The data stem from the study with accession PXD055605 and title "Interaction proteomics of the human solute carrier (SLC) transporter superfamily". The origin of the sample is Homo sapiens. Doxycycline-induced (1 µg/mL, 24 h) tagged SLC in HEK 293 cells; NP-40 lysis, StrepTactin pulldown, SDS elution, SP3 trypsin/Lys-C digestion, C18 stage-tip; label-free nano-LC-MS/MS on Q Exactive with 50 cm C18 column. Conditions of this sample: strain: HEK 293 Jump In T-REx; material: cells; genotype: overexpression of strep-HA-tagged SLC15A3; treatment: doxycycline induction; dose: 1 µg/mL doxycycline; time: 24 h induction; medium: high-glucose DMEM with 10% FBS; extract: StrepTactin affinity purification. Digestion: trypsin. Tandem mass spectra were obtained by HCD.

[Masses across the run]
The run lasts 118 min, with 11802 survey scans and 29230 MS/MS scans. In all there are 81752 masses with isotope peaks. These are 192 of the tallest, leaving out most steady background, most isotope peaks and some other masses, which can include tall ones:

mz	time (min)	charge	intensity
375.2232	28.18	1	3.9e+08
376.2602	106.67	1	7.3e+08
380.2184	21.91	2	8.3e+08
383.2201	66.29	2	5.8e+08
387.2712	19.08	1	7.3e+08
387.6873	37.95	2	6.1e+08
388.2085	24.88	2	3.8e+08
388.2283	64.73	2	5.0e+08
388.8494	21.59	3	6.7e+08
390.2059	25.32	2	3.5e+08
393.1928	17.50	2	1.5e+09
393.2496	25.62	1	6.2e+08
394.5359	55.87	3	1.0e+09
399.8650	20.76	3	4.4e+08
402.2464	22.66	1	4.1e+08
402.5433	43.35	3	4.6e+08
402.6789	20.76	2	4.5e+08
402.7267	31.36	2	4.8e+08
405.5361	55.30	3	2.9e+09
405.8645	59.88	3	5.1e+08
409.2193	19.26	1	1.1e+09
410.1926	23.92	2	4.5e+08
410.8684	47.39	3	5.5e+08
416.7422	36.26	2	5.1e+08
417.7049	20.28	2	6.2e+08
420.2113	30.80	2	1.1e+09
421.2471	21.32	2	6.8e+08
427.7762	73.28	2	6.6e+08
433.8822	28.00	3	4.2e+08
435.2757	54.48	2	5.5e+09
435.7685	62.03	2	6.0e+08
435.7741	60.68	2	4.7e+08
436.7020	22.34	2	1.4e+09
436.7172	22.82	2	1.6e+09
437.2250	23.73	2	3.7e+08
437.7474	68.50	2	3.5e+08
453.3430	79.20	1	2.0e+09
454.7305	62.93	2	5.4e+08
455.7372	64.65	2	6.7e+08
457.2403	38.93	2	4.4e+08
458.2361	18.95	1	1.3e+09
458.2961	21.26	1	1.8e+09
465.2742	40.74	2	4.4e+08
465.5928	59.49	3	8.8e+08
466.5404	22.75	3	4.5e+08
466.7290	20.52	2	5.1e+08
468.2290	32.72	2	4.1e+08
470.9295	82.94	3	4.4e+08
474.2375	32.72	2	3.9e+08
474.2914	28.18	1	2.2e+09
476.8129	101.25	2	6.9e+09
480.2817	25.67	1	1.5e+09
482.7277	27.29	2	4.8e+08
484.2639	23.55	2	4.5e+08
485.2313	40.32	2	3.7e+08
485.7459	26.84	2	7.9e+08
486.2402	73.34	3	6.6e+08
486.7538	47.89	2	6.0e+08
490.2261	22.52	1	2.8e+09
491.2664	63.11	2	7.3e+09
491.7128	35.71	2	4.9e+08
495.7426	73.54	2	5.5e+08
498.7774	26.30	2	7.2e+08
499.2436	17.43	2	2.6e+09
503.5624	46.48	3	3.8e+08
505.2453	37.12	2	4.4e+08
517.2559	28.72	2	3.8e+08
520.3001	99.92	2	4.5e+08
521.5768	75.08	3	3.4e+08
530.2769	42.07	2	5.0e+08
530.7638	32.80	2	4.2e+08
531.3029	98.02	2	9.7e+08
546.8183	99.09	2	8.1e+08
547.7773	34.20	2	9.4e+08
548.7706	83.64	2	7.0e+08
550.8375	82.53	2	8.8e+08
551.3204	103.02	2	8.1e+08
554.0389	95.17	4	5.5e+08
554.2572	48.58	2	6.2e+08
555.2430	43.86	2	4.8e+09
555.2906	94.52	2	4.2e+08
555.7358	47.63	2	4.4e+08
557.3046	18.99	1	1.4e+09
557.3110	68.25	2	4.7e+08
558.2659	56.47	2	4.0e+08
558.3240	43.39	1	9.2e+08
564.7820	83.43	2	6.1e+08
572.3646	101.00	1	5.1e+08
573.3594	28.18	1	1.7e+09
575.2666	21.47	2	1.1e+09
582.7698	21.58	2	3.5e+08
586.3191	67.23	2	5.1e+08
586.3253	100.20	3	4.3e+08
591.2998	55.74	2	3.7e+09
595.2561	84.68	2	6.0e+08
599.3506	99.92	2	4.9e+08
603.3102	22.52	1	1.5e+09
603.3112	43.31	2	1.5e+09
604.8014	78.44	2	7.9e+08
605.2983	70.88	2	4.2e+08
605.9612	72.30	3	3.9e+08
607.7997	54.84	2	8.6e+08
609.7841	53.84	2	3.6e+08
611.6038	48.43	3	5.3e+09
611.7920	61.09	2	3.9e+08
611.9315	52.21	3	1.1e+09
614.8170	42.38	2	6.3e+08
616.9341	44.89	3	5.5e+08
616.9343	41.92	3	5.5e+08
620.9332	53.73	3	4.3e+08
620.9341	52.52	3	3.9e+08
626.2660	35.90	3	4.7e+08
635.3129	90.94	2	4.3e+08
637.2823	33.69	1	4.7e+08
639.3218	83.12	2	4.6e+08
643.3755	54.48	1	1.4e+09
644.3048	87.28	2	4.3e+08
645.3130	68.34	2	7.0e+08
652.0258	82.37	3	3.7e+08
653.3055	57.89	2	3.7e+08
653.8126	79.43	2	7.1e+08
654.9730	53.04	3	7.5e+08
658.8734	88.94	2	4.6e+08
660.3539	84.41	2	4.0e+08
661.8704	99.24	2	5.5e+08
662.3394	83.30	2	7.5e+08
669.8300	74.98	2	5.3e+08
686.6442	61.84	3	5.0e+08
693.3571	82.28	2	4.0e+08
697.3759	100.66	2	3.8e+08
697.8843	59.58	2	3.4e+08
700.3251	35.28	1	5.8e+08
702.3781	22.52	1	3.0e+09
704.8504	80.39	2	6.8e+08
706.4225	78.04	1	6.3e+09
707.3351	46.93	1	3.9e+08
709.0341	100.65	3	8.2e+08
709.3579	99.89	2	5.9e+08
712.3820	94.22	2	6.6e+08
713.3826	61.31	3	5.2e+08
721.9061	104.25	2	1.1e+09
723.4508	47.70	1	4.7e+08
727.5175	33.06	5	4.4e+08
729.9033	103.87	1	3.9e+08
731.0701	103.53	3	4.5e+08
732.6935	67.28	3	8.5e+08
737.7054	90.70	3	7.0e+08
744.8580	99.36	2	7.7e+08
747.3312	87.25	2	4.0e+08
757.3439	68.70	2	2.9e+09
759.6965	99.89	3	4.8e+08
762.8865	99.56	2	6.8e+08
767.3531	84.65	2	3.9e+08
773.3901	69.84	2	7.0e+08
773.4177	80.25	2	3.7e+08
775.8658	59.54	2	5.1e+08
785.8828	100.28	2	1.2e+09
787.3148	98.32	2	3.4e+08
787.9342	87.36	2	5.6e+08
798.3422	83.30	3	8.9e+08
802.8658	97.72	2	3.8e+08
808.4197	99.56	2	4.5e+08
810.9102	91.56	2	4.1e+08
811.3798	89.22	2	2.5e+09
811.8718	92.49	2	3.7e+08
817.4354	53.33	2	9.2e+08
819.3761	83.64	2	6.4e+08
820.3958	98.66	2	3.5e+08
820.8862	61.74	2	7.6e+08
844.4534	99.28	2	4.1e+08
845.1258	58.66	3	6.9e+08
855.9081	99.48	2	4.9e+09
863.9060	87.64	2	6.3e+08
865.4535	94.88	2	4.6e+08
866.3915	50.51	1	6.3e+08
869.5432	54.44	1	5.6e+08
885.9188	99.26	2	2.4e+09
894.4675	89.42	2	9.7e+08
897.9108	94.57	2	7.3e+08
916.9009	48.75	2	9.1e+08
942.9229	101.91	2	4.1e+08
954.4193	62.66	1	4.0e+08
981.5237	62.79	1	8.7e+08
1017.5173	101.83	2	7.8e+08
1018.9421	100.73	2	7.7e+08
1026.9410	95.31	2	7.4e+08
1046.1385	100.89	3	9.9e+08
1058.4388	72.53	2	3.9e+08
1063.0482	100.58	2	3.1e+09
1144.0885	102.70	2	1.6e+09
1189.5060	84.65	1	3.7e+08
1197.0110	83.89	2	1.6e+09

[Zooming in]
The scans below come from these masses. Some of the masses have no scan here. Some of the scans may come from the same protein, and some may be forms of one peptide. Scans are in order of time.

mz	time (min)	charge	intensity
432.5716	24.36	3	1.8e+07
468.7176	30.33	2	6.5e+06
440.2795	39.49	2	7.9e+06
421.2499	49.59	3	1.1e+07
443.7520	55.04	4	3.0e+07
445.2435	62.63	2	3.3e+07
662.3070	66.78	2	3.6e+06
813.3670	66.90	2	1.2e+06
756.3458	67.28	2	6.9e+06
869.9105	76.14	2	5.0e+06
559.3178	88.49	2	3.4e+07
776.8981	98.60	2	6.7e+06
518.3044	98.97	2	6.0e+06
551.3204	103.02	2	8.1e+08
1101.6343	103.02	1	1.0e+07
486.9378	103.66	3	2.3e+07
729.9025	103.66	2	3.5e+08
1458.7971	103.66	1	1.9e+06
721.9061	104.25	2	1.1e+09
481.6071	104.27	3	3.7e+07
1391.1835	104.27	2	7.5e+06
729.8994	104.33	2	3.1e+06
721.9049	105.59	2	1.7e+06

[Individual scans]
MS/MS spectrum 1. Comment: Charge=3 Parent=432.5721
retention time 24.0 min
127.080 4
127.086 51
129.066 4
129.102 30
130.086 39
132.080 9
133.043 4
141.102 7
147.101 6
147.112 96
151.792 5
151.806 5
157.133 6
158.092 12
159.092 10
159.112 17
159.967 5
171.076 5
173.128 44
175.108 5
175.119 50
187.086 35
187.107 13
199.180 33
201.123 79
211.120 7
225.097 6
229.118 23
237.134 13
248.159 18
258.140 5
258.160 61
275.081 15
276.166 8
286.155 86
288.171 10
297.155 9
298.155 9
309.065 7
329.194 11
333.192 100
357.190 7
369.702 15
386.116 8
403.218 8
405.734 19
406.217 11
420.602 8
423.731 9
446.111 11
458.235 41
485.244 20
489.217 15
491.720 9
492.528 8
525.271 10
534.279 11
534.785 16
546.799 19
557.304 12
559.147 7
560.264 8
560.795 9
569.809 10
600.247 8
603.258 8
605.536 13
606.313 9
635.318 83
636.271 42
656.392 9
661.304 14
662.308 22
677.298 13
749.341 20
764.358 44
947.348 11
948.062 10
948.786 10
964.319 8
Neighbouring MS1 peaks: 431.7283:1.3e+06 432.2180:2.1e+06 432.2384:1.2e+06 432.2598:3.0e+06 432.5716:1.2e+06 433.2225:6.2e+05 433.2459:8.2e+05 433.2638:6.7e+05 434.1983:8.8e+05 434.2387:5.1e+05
Best candidate: AREQPRVPGER selected as M+1
Estimated confidence: 0.99
Protein: Solute carrier family 15 member 3 (SLC15A3, Q8IY34)
Fragment matches: y1-NH3+ 158.092, y1+ 175.119, b2-NH3+ 211.120, y2-H2O+ 286.155, a3+ 329.194, b3+ 357.190, b6++ 369.702, y7++ 405.734, y4+ 458.235, b4+ 485.244, y9-H2O++ 525.271, y9++ 534.279, y9++ iso1 534.785, y5+ 557.304, b10++ 560.795

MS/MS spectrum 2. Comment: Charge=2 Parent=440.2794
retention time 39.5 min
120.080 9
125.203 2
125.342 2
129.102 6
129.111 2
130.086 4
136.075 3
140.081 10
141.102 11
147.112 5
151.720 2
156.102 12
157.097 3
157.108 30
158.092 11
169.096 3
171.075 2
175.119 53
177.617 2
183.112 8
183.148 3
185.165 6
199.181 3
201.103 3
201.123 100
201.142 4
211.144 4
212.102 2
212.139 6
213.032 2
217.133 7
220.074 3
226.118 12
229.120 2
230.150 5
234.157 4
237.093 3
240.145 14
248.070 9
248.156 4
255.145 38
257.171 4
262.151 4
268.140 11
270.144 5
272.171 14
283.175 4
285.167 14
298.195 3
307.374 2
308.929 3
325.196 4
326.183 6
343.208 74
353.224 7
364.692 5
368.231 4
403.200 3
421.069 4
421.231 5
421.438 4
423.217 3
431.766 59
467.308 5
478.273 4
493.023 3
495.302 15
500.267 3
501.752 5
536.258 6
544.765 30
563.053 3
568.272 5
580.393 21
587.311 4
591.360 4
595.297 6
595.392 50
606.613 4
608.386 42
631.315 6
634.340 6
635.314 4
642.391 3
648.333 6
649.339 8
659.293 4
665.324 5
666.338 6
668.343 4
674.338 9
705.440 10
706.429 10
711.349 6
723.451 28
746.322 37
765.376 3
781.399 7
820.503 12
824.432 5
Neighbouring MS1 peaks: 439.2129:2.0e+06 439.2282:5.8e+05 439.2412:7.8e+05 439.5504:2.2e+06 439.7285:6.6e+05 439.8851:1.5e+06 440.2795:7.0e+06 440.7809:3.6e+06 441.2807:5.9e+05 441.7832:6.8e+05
Best candidate: RQPLLPR
Estimated confidence: 0.95
Protein: Solute carrier family 15 member 3 (SLC15A3, Q8IY34)
Fragment matches: a1+ 129.111, y1-H2O+ 157.108, y1-NH3+ 158.092, y1+ 175.119, b4++ 248.156, y2-NH3+ 255.145, a2+ 257.171, b2-NH3+ 268.140, y2+ 272.171, b2+ 285.167, b6++ 353.224, y3-NH3+ 368.231, precursor-NH3++ 431.766, a4+ 467.308, b4-NH3+ 478.273, b4+ 495.302, a5+ 580.393, b5-NH3+ 591.360, y5+ 595.392, b5+ 608.386, b6+ 705.440, y6-NH3+ 706.429, y6+ 723.451

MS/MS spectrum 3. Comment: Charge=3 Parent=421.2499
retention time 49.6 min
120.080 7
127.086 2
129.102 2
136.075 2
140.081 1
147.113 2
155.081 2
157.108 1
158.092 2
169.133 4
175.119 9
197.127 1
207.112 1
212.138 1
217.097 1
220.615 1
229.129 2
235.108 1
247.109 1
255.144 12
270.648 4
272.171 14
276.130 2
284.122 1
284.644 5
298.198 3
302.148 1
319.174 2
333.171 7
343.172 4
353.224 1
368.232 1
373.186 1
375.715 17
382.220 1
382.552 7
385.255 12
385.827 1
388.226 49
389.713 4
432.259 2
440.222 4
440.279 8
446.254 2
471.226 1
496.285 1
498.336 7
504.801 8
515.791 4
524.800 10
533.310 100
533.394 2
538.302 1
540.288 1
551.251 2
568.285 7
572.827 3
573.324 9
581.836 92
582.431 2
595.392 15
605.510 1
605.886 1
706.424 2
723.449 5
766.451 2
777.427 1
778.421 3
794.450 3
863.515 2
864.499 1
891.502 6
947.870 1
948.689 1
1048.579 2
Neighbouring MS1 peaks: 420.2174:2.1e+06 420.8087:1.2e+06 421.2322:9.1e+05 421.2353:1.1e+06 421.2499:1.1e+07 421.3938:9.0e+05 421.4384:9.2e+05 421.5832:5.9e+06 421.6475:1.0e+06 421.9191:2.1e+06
Compared with scan 2, this peptide measures about 382.18 Da heavier. Recurring here: scan 2's y1+, y2+, y5+ and y6+.
Best candidate: VPGERQPLLPR
Estimated confidence: 0.99
Protein: Solute carrier family 15 member 3 (SLC15A3, Q8IY34)
Fragment matches: int PG-CO 127.086, int PG 155.081, y1-H2O+ 157.108, y1-NH3+ 158.092, a2+ 169.133, y1+ 175.119, b2+ 197.127, y2-NH3+ 255.144, y2+ 272.171, int PGE 284.122, y5++ 298.198, int GER 343.172, y3-NH3+ 368.232, int RQP 382.220, y3+ 385.255, y10+++ 388.226, int PGER 440.222, y7++ 440.279, int GERQ 471.226, y8-NH3++ 496.285, y4+ 498.336, y8++ 504.801, y9-NH3++ 524.800, y9++ 533.310, int PGERQ 568.285, y10-H2O++ 572.827, y10-NH3++ 573.324, y10++ 581.836, y5+ 595.392, y6-NH3+ 706.424, y6+ 723.449, y9-NH3+ 1048.579

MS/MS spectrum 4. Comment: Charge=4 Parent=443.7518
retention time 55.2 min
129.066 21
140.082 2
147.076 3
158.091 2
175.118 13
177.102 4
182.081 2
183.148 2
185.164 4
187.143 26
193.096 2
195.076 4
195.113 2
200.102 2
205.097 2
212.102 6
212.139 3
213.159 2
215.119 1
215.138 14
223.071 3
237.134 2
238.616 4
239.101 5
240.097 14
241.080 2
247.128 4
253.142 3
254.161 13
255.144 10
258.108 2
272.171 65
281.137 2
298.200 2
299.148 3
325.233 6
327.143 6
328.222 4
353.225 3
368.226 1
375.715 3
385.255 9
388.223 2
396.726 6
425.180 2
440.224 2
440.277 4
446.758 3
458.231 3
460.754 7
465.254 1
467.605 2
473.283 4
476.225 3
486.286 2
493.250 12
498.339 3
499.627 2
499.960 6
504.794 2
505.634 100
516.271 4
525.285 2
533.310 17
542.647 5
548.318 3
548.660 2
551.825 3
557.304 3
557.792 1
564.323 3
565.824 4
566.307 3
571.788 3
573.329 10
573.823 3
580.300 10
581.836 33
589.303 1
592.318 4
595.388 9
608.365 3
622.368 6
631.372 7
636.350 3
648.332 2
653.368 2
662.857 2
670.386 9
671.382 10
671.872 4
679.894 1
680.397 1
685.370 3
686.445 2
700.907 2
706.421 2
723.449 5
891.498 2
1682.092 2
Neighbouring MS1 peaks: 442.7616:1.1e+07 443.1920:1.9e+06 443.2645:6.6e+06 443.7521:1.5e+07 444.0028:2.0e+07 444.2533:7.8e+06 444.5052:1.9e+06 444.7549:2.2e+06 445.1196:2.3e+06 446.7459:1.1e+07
Compared with scan 3, the neutral mass is about 510.25 Da heavier. Shared peaks include scan 3's y5+, y5++, y6+, y7++, y8++, y9++, y10++ and y10+++.
Best candidate: EQPRVPGERQPLLPR
Estimated confidence: 0.99
Protein: Solute carrier family 15 member 3 (SLC15A3, Q8IY34)
Fragment matches: y1-NH3+ 158.091, y1+ 175.118, b2-H2O+ 240.097, b2-NH3+ 241.080, b4-H2O++ 247.128, y2-H2O+ 254.161, y2-NH3+ 255.144, b2+ 258.108, y2+ 272.171, y5++ 298.200, y3-NH3+ 368.226, y3+ 385.255, y10+++ 388.223, int PGER 440.224, y7++ 440.277, y12+++ 473.283, b4-H2O+ 493.250, y4+ 498.339, y8++ 504.794, y13+++ 505.634, b9-H2O++ 516.271, b9++ 525.285, y9++ 533.310, y14+++ 548.318, y10-NH3++ 573.329, b10-H2O++ 580.300, y10++ 581.836, b10++ 589.303, b5-H2O+ 592.318, y5+ 595.388, y11-H2O++ 622.368, y11++ 631.372, b12-H2O++ 685.370, y12-NH3++ 700.907, y6-NH3+ 706.421, y6+ 723.449

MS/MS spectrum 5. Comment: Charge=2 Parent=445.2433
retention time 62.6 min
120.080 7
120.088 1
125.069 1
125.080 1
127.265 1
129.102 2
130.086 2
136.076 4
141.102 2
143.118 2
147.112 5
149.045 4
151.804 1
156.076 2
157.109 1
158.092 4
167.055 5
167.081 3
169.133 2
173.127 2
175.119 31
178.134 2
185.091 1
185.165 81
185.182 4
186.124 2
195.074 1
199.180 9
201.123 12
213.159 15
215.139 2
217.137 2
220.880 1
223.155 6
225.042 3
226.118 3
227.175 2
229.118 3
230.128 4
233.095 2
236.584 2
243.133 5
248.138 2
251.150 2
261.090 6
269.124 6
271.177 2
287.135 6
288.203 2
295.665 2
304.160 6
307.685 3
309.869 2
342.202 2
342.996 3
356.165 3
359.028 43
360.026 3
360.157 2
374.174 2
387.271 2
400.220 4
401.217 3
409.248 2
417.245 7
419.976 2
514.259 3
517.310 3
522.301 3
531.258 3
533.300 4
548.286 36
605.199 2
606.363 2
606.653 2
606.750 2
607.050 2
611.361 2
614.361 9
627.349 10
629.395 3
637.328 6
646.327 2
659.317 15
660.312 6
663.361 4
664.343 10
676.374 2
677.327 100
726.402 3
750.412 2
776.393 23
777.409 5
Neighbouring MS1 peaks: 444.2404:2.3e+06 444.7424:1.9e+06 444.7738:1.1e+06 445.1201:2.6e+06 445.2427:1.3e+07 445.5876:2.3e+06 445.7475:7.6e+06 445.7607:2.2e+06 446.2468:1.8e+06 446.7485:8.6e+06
Best candidate: LVEMLER
Estimated confidence: 0.99
Protein: Solute carrier family 15 member 3 (SLC15A3, Q8IY34)
Fragment matches: y1-H2O+ 157.109, y1-NH3+ 158.092, y1+ 175.119, a2+ 185.165, int VE-CO 201.123, b2+ 213.159, int LE-CO 215.139, int VE 229.118, int EM-CO 233.095, int LE 243.133, int EM 261.090, y2-NH3+ 287.135, y2+ 304.160, b3+ 342.202, int EML-H2O 356.165, int VEM 360.157, int EML 374.174, y3-NH3+ 400.220, y3+ 417.245, y4-NH3+ 531.258, y4+ 548.286, y5-H2O+ 659.317, y5+ 677.327, y6+ 776.393

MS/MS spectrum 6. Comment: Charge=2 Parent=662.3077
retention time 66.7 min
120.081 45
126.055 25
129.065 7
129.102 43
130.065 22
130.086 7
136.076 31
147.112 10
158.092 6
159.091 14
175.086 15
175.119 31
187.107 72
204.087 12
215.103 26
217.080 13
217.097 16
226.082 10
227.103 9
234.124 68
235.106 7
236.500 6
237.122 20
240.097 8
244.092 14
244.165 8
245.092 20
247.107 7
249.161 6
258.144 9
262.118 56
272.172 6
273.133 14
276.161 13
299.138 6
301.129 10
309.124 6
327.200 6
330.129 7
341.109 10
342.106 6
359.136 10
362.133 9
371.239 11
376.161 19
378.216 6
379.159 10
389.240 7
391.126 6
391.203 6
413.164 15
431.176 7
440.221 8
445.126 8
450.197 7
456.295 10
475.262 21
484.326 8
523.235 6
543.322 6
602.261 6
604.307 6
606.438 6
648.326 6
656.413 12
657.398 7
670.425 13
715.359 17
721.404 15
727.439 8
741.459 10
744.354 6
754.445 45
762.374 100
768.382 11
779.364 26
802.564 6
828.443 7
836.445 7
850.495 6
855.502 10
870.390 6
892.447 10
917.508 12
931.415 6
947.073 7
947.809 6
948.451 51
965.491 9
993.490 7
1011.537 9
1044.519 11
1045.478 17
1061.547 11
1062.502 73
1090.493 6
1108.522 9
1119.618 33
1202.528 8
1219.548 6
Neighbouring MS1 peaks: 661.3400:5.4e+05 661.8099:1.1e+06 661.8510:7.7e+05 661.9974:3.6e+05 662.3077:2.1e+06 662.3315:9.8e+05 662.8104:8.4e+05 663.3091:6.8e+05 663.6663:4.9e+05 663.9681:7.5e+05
Best candidate: NFNWTGEQATR
Estimated confidence: 0.99
Protein: Solute carrier family 15 member 3 (SLC15A3, Q8IY34)
Fragment matches: F immonium 120.081, y1-NH3+ 158.092, W immonium 159.091, y1+ 175.119, a2+ 234.124, b2-NH3+ 245.092, b2+ 262.118, b3-NH3+ 359.136, b3+ 376.161, y4+ 475.262, y9-NH3++ 523.235, y5+ 604.307, y7+ 762.374, y8+ 948.451, y9+ 1062.502

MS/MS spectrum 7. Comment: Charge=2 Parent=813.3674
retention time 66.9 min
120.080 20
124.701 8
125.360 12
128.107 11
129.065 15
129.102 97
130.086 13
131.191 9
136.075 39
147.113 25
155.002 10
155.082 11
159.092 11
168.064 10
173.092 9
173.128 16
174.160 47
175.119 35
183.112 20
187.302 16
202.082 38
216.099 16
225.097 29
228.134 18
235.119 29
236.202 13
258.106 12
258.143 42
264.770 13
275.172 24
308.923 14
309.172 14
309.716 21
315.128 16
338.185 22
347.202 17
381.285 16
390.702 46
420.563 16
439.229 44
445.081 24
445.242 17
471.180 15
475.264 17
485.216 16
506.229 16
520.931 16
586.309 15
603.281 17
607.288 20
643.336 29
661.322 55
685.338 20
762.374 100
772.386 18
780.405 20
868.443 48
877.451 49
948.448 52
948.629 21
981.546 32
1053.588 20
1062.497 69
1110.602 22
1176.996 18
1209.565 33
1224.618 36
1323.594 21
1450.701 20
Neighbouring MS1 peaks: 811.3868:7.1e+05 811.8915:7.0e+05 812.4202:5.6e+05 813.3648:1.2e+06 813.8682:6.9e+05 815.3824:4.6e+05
Against scan 6, the neutral mass is about 302.12 Da heavier. Recurring here: scan 6's y1+, y4+, y7+, y8+ and y9+.
Best candidate: NSTNFNWTGEQATR
Estimated confidence: 0.99
Protein: Solute carrier family 15 member 3 (SLC15A3, Q8IY34)
Fragment matches: F immonium 120.080, W immonium 159.092, y1+ 175.119, b2+ 202.082, int GEQ 315.128, y3+ 347.202, y4+ 475.264, y6+ 661.322, y7+ 762.374, y8+ 948.448, y9+ 1062.497, y10+ 1209.565, y11+ 1323.594

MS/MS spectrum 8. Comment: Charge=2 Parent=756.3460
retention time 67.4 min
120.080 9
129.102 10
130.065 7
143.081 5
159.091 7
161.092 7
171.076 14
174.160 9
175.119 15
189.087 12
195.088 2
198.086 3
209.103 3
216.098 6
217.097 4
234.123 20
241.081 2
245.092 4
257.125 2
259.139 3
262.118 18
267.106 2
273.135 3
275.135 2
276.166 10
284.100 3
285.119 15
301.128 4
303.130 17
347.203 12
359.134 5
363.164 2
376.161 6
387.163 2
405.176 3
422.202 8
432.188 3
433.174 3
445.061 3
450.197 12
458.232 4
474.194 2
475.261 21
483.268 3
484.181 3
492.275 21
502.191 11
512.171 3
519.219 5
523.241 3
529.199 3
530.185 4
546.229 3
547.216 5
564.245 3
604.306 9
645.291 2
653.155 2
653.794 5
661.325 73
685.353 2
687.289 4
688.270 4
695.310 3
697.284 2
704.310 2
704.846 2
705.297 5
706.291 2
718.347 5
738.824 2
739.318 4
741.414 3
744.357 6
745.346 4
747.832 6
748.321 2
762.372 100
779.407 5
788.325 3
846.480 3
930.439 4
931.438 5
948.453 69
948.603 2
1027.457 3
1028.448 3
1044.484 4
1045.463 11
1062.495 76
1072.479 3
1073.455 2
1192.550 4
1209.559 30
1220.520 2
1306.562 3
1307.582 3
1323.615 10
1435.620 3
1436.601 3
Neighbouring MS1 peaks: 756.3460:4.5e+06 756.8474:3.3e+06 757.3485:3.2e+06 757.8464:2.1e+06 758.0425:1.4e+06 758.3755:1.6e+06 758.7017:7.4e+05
Against scan 7, the neutral mass is about 114.04 Da lighter. The peaks in common include that scan's y3+, y4+, y6+, y7+, y8+, y9+, y10+ and y11+.
Best candidate: STNFNWTGEQATR
Estimated confidence: 0.99
Protein: Solute carrier family 15 member 3 (SLC15A3, Q8IY34)
Fragment matches: F immonium 120.080, W immonium 159.091, a2+ 161.092, b2-H2O+ 171.076, y1+ 175.119, b2+ 189.087, int TN-H2O 198.086, int TN 216.098, int NF-CO 234.123, y2-NH3+ 259.139, int NF 262.118, int NW-CO 273.135, a3+ 275.135, y2+ 276.166, b3-H2O+ 285.119, int NW 301.128, b3+ 303.130, y3+ 347.203, int TNF 363.164, int NFN 376.161, a4+ 422.202, b4-H2O+ 432.188, b4-NH3+ 433.174, b4+ 450.197, y4-NH3+ 458.232, y4+ 475.261, y9-NH3++ 523.241, b5-H2O+ 546.229, b5-NH3+ 547.216, b5+ 564.245, y5+ 604.306, y11-NH3++ 653.794, y6+ 661.325, y12-NH3++ 704.310, y7-H2O+ 744.357, y7-NH3+ 745.346, precursor-NH3++ 747.832, y7+ 762.372, y8-H2O+ 930.439, y8+ 948.453, y9-H2O+ 1044.484, y9-NH3+ 1045.463, y9+ 1062.495, y10-NH3+ 1192.550, y10+ 1209.559, y11+ 1323.615

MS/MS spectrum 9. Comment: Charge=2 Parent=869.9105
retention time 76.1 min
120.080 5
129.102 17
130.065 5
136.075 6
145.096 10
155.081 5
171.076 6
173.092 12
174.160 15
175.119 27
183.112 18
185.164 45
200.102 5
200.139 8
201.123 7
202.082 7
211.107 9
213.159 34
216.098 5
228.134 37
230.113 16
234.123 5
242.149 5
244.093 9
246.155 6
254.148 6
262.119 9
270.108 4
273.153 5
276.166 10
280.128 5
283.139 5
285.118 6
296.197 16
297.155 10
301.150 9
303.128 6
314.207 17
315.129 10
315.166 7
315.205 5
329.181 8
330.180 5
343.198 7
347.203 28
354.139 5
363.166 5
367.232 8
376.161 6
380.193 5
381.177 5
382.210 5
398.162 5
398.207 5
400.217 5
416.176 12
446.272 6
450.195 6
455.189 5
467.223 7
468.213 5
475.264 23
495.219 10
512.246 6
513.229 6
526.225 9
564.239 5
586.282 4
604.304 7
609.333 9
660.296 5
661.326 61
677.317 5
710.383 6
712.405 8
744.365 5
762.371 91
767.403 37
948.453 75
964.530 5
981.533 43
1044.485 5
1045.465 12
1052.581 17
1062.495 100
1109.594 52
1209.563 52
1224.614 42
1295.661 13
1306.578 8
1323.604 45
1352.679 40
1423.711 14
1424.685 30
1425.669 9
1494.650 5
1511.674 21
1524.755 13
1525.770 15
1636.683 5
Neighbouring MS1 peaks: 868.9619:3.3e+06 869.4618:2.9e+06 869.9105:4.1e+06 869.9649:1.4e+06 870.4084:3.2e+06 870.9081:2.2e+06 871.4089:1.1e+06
Compared with scan 7, the neutral mass is about 113.09 Da heavier. The peaks in common include that scan's y3+, y4+, y6+, y7+, y8+, y9+, y10+ and y11+. Shifted by that mass: that scan's b2+ to 315.166 (b3+ here).
Best candidate: LNSTNFNWTGEQATR
Estimated confidence: 0.99
Protein: Solute carrier family 15 member 3 (SLC15A3, Q8IY34)
Fragment matches: F immonium 120.080, int AT-CO 145.096, int AT-H2O 155.081, int AT 173.092, y1+ 175.119, int QA 200.102, a2+ 200.139, int NS 202.082, b2-NH3+ 211.107, int TN 216.098, b2+ 228.134, int NF-CO 234.123, int NF 262.119, y2+ 276.166, int QAT-H2O 283.139, int NST-H2O 285.118, b3-H2O+ 297.155, int QAT 301.150, int NST 303.128, int GEQ 315.129, b3+ 315.166, y3-NH3+ 330.180, y3+ 347.203, int TNF 363.166, int NFN 376.161, b4-H2O+ 398.207, int TGEQ 416.176, int STNF 450.195, y4+ 475.264, b5-H2O+ 512.246, b5-NH3+ 513.229, y5+ 604.304, b6-NH3+ 660.296, y6+ 661.326, y7-H2O+ 744.365, y7+ 762.371, y8+ 948.453, y9-H2O+ 1044.485, y9-NH3+ 1045.465, y9+ 1062.495, y10+ 1209.563, y11-NH3+ 1306.578, y11+ 1323.604, y13-NH3+ 1494.650, y13+ 1511.674

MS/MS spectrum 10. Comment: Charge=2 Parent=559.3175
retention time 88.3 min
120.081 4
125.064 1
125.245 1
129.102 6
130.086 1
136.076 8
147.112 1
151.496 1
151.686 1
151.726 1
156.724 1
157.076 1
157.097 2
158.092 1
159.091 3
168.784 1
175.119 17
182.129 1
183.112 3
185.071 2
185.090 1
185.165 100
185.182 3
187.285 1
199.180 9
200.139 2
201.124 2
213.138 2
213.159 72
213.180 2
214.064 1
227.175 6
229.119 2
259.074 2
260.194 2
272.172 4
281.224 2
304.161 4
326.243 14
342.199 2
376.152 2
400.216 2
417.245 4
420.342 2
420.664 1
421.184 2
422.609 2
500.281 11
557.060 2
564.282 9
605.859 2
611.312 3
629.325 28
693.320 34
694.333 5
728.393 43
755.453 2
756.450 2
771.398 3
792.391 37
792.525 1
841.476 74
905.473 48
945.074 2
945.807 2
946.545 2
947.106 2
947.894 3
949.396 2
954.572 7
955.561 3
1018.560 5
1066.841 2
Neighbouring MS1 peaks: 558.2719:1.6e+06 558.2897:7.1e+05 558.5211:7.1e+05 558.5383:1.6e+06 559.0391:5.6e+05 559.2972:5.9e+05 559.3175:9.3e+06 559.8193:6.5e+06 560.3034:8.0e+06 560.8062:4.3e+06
Against scan 5, the neutral mass is about 228.15 Da heavier. Recurring here: scan 5's y1+, y2+ and y3+. Shifted by that mass: scan 5's y5+ to 905.473 (y7+ here).
Best candidate: VLLVEM(ox)LER
Estimated confidence: 0.99
Protein: Solute carrier family 15 member 3 (SLC15A3, Q8IY34)
Fragment matches: y1-NH3+ 158.092, y1+ 175.119, a2+ 185.165, int LL-CO 199.180, int VE-CO 201.124, b2+ 213.159, int LL 227.175, int VE 229.119, y2+ 304.161, b3+ 326.243, int VEM(ox) 376.152, y3-NH3+ 400.216, y3+ 417.245, y4-CH4SO+ 500.281, y4+ 564.282, y5-CH4SO+ 629.325, y5+ 693.320, y6-CH4SO+ 728.393, y6+ 792.391, y7-CH4SO+ 841.476, y7+ 905.473, y8+ 1018.560

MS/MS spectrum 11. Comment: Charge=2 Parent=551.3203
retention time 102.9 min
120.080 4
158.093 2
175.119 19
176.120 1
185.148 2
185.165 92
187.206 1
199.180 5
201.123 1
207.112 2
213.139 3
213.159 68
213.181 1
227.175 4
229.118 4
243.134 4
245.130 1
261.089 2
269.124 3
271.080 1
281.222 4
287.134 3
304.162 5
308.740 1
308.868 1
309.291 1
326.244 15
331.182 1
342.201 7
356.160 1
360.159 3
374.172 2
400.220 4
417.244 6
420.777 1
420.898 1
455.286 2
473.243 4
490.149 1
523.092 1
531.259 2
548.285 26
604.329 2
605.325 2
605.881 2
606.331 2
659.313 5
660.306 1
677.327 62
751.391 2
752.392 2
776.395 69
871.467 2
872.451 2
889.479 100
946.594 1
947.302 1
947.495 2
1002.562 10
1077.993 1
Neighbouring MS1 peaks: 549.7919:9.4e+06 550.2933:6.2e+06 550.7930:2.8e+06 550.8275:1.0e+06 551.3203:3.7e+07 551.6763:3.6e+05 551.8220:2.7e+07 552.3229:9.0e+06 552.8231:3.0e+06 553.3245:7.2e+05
Compared with scan 10, this peptide measures about 15.99 Da lighter. The peaks in common include scan 10's b2+, b3+, y1+, y2+ and y3+. Moved by the same mass: scan 10's y4+ to 548.285, y5+ to 677.327, y6+ to 776.395, y7+ to 889.479, y8+ to 1002.562.
Best candidate: VLLVEMLER
Estimated confidence: 0.99
Protein: Solute carrier family 15 member 3 (SLC15A3, Q8IY34)
Fragment matches: y1-NH3+ 158.093, y1+ 175.119, y1+ iso1 176.120, a2+ 185.165, int LL-CO 199.180, int VE-CO 201.123, b2+ 213.159, int LL 227.175, int VE 229.118, int LE 243.134, int ML 245.130, int EM 261.089, y2-NH3+ 287.134, y2+ 304.162, b3+ 326.244, int LVE 342.201, int EML-H2O 356.160, int VEM 360.159, int EML 374.172, y3-NH3+ 400.220, y3+ 417.244, int LLVE 455.286, int LVEM 473.243, y4-NH3+ 531.259, y4+ 548.285, y5-H2O+ 659.313, y5-NH3+ 660.306, y5+ 677.327, y6+ 776.395, y7-H2O+ 871.467, y7-NH3+ 872.451, y7+ 889.479, y8+ 1002.562

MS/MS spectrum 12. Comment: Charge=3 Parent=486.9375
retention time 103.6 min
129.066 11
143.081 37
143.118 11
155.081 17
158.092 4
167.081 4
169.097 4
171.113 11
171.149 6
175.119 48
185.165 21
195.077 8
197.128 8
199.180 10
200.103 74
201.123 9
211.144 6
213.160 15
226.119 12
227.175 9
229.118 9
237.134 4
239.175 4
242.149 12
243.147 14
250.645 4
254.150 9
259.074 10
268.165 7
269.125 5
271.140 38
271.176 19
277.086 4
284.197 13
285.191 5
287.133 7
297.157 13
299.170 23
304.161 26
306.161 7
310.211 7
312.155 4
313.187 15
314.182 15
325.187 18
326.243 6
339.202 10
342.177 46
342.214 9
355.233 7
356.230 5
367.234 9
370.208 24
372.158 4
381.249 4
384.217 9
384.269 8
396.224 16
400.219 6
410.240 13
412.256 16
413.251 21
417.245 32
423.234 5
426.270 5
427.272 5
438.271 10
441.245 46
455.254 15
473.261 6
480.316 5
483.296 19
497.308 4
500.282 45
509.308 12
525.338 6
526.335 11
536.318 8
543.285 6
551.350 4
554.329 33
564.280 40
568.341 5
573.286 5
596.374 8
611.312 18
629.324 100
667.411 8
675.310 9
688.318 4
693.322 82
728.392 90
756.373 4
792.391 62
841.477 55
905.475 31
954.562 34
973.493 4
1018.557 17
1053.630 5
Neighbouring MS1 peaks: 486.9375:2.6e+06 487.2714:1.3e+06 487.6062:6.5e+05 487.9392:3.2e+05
Against scan 10, the neutral mass is about 341.17 Da heavier. Recurring here: that scan's y1+, y2+, y3+, y4+, y5+, y6+, y7+ and y8+. Moved by the same mass: scan 10's b2+ to 554.329 (b7+ here), b3+ to 667.411 (b8+ here).
Best candidate: AAGAAVLLVEM(ox)LER
Estimated confidence: 0.99
Protein: Solute carrier family 15 member 3 (SLC15A3, Q8IY34)
Fragment matches: b2+ 143.081, y1-NH3+ 158.092, y1+ 175.119, b3+ 200.103, int AAV 242.149, a4+ 243.147, b4+ 271.140, int AVL 284.197, y2-NH3+ 287.133, int GAAV 299.170, y2+ 304.161, a5+ 314.182, int VLL 326.243, b5+ 342.177, int AAVL 355.233, y3-NH3+ 400.219, a6+ 413.251, y3+ 417.245, b6-H2O+ 423.234, b6+ 441.245, y4-CH4SO+ 500.282, a7+ 526.335, b7-H2O+ 536.318, b7+ 554.329, y4+ 564.280, y5-CH4SO+ 629.324, b8+ 667.411, y5-H2O+ 675.310, y5+ 693.322, y6-CH4SO+ 728.392, y6+ 792.391, y7-CH4SO+ 841.477, y7+ 905.475, y8-CH4SO+ 954.562, y8+ 1018.557, y9-CH4SO+ 1053.630

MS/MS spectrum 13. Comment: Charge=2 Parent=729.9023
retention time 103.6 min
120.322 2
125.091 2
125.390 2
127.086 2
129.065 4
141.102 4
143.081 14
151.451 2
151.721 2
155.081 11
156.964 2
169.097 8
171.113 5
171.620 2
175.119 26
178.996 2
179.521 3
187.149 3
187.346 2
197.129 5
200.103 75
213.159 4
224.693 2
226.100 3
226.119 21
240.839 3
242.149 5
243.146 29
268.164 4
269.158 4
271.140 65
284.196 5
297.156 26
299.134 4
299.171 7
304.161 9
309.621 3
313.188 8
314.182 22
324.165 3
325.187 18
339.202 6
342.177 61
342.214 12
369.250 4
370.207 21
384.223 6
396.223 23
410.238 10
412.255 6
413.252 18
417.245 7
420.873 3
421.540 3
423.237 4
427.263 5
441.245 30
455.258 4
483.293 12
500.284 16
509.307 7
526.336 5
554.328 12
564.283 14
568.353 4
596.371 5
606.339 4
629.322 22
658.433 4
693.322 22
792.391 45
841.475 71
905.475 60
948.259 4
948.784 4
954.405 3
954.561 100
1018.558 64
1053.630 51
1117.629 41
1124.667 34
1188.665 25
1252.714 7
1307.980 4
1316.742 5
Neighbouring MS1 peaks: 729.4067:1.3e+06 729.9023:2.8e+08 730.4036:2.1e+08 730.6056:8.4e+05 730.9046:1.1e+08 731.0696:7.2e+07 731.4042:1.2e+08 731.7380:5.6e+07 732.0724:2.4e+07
The same neutral mass as scan 12, at another charge and at about the same time. The peaks in common include scan 12's y1+, y2+, y3+, y4+, y5+, y6+, y7+ and y8+.
Best candidate: AAGAAVLLVEM(ox)LER
Estimated confidence: 0.99
Protein: Solute carrier family 15 member 3 (SLC15A3, Q8IY34)
Fragment matches: int AG 129.065, b2+ 143.081, int AV 171.113, y1+ 175.119, b3+ 200.103, int VL 213.159, int AAV 242.149, a4+ 243.146, b4+ 271.140, int AVL 284.196, int GAAV 299.171, y2+ 304.161, a5+ 314.182, b5-H2O+ 324.165, b5+ 342.177, a6+ 413.252, y3+ 417.245, b6-H2O+ 423.237, b6+ 441.245, y4-CH4SO+ 500.284, a7+ 526.336, b7+ 554.328, y4+ 564.283, y5-CH4SO+ 629.322, y5+ 693.322, y6+ 792.391, y7-CH4SO+ 841.475, y7+ 905.475, y8-CH4SO+ 954.561, y8+ 1018.558, y9-CH4SO+ 1053.630, y9+ 1117.629, y10-CH4SO+ 1124.667, y10+ 1188.665

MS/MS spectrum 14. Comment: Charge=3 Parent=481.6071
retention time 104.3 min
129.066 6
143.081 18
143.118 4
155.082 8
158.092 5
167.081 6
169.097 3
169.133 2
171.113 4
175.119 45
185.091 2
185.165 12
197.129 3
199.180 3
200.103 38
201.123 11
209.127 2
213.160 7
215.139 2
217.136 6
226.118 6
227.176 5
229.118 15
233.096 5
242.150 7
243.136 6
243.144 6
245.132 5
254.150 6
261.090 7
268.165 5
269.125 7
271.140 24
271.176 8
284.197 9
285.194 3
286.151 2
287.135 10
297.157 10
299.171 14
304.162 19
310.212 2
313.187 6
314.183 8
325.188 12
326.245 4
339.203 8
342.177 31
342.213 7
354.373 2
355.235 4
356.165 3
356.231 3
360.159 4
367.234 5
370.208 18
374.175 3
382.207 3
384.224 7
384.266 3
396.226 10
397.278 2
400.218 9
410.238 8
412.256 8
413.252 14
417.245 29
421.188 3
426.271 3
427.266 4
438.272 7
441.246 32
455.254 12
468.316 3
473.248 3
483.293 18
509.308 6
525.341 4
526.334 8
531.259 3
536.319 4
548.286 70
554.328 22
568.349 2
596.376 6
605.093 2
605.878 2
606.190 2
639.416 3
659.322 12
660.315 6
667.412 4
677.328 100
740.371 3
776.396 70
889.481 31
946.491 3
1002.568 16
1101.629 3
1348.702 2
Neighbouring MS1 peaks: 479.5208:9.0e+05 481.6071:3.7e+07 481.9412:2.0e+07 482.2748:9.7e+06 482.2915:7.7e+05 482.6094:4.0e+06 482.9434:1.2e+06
Against scan 13, the neutral mass is about 15.99 Da lighter. The peaks in common include that scan's b3+, b4+, b5+, b6+, b7+, y1+, y2+ and y3+. Shifted by that mass: that scan's y4+ to 548.286, y5+ to 677.328, y6+ to 776.396, y7+ to 889.481, y8+ to 1002.568.
Best candidate: AAGAAVLLVEMLER
Estimated confidence: 0.99
Protein: Solute carrier family 15 member 3 (SLC15A3, Q8IY34)
Fragment matches: int AG 129.066, b2+ 143.081, int AV-CO 143.118, y1-NH3+ 158.092, int AV 171.113, y1+ 175.119, int VL-CO 185.165, int LL-CO 199.180, b3+ 200.103, int VE-CO 201.123, y3++ 209.127, int VL 213.160, int LE-CO 215.139, int ML-CO 217.136, int LL 227.176, int VE 229.118, int EM-CO 233.096, int AAV 242.150, int LE 243.136, a4+ 243.144, int ML 245.132, int EM 261.090, b4+ 271.140, int AVL 284.197, y2-H2O+ 286.151, y2-NH3+ 287.135, int GAAV 299.171, y2+ 304.162, a5+ 314.183, int VLL 326.245, b5+ 342.177, int AAVL 355.235, int EML-H2O 356.165, int VEM 360.159, int EML 374.175, int AVLL 397.278, y3-NH3+ 400.218, a6+ 413.252, y3+ 417.245, b6+ 441.246, a7+ 526.334, y4-NH3+ 531.259, b7-H2O+ 536.319, y4+ 548.286, b7+ 554.328, a8+ 639.416, y5-H2O+ 659.322, b8+ 667.412, y5+ 677.328, y6+ 776.396, y7+ 889.481, y8+ 1002.568, y9+ 1101.629

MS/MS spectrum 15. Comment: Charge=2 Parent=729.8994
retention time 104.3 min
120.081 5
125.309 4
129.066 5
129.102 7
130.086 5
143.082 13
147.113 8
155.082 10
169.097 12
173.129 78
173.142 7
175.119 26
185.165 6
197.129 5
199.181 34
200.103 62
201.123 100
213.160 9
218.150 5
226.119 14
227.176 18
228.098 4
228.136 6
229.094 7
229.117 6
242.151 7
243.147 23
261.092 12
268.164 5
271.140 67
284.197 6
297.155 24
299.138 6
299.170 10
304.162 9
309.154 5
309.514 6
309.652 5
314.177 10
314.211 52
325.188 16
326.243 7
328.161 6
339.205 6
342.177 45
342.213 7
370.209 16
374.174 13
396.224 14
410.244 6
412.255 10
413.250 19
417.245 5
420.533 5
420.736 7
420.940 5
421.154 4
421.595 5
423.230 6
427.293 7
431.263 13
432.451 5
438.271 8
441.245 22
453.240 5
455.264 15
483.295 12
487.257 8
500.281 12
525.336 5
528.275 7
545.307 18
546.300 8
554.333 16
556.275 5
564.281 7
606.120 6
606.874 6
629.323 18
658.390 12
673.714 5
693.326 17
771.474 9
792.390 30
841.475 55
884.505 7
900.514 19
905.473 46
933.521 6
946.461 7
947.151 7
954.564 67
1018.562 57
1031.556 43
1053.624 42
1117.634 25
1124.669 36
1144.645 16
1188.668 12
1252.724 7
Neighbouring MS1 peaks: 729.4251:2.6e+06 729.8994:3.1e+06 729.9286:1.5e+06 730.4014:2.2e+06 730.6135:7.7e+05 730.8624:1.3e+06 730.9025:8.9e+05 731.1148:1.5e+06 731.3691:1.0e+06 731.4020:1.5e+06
Same precursor as scan 13. Recurring here: that scan's y3+, y4+, y5+, y6+, y7+, y8+, y9+ and y10+.
Best candidate: AAGAAVLLVEM(ox)LER
Estimated confidence: 0.99
Protein: Solute carrier family 15 member 3 (SLC15A3, Q8IY34)
Fragment matches: b2+ 143.082, y1+ 175.119, b3+ 200.103, int AAV 242.151, a4+ 243.147, b4+ 271.140, int AVL 284.197, int GAAV 299.170, y2+ 304.162, int VLL 326.243, b5+ 342.177, a6+ 413.250, y3+ 417.245, b6-H2O+ 423.230, b6+ 441.245, y7++ 453.240, y4-CH4SO+ 500.281, b7+ 554.333, y4+ 564.281, y5-CH4SO+ 629.323, y5+ 693.326, y6+ 792.390, y7-CH4SO+ 841.475, y7+ 905.473, y8-CH4SO+ 954.564, y8+ 1018.562, y9-CH4SO+ 1053.624, y9+ 1117.634, y10-CH4SO+ 1124.669, y10+ 1188.668, y12-CH4SO+ 1252.724
Likely interfering peptide: TVLIMELINNVAK, charge 2, m/z 729.43; its peaks: y1+ 147.113, b2+ 201.123, y2+ 218.150, b4+ 427.293, y4+ 431.263, y5+ 545.307, y6+ 658.390, y7+ 771.474, y8+ 900.514, y9+ 1031.556, y10+ 1144.645

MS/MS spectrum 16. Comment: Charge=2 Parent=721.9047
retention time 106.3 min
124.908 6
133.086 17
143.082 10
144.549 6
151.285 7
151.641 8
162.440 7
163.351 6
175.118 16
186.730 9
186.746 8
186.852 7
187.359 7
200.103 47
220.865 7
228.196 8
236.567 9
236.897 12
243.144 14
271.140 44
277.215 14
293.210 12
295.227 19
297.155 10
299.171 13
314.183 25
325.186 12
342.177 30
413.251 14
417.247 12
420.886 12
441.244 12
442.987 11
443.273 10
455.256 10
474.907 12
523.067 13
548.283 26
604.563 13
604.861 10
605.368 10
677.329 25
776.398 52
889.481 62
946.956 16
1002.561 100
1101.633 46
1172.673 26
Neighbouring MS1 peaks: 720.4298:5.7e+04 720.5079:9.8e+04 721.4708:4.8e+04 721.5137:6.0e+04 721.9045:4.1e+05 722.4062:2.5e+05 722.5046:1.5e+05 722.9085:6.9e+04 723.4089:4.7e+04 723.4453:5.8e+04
The same neutral mass as scan 14, in a different charge state, but 2 min later. Shared peaks include scan 14's y1+, y3+, y4+, y5+, y6+, y7+, y8+ and y9+.
Best candidate: AAGAAVLLVEMLER
Estimated confidence: 0.99
Protein: Solute carrier family 15 member 3 (SLC15A3, Q8IY34)
Fragment matches: b2+ 143.082, y1+ 175.118, b3+ 200.103, a4+ 243.144, b4+ 271.140, int GAAV 299.171, a5+ 314.183, b5+ 342.177, a6+ 413.251, y3+ 417.247, b6+ 441.244, y4+ 548.283, y5+ 677.329, y6+ 776.398, y7+ 889.481, y8+ 1002.561, y9+ 1101.633, y10+ 1172.673

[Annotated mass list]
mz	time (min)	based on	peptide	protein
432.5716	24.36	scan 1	AREQPRVPGER selected as M+1	SLC15A3
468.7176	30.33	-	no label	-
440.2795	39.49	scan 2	RQPLLPR	SLC15A3
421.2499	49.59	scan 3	VPGERQPLLPR	SLC15A3
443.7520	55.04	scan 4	EQPRVPGERQPLLPR	SLC15A3
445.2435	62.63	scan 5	LVEMLER	SLC15A3
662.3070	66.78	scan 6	NFNWTGEQATR	SLC15A3
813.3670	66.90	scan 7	NSTNFNWTGEQATR	SLC15A3
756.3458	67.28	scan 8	STNFNWTGEQATR	SLC15A3
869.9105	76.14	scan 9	LNSTNFNWTGEQATR	SLC15A3
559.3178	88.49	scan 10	VLLVEM(ox)LER	SLC15A3
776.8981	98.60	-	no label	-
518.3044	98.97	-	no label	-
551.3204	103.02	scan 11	VLLVEMLER	SLC15A3
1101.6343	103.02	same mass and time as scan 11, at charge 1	VLLVEMLER	SLC15A3
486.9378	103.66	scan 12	AAGAAVLLVEM(ox)LER	SLC15A3
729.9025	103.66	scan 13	AAGAAVLLVEM(ox)LER	SLC15A3
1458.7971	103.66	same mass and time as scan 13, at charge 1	AAGAAVLLVEM(ox)LER	SLC15A3
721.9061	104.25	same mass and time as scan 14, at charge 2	AAGAAVLLVEMLER	SLC15A3
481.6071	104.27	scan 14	AAGAAVLLVEMLER	SLC15A3
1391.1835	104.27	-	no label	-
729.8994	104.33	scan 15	AAGAAVLLVEM(ox)LER	SLC15A3
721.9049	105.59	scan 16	AAGAAVLLVEMLER	SLC15A3

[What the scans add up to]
- Scans 1, 2, 3, 4, 5, 6, 7, 8, 9, 10, 11, 12, 13, 14, 15 and 16: 11 peptides of Solute carrier family 15 member 3 (SLC15A3, Q8IY34). These scans cover residues 6-22, 33-46 and 60-74 of its 581 residues.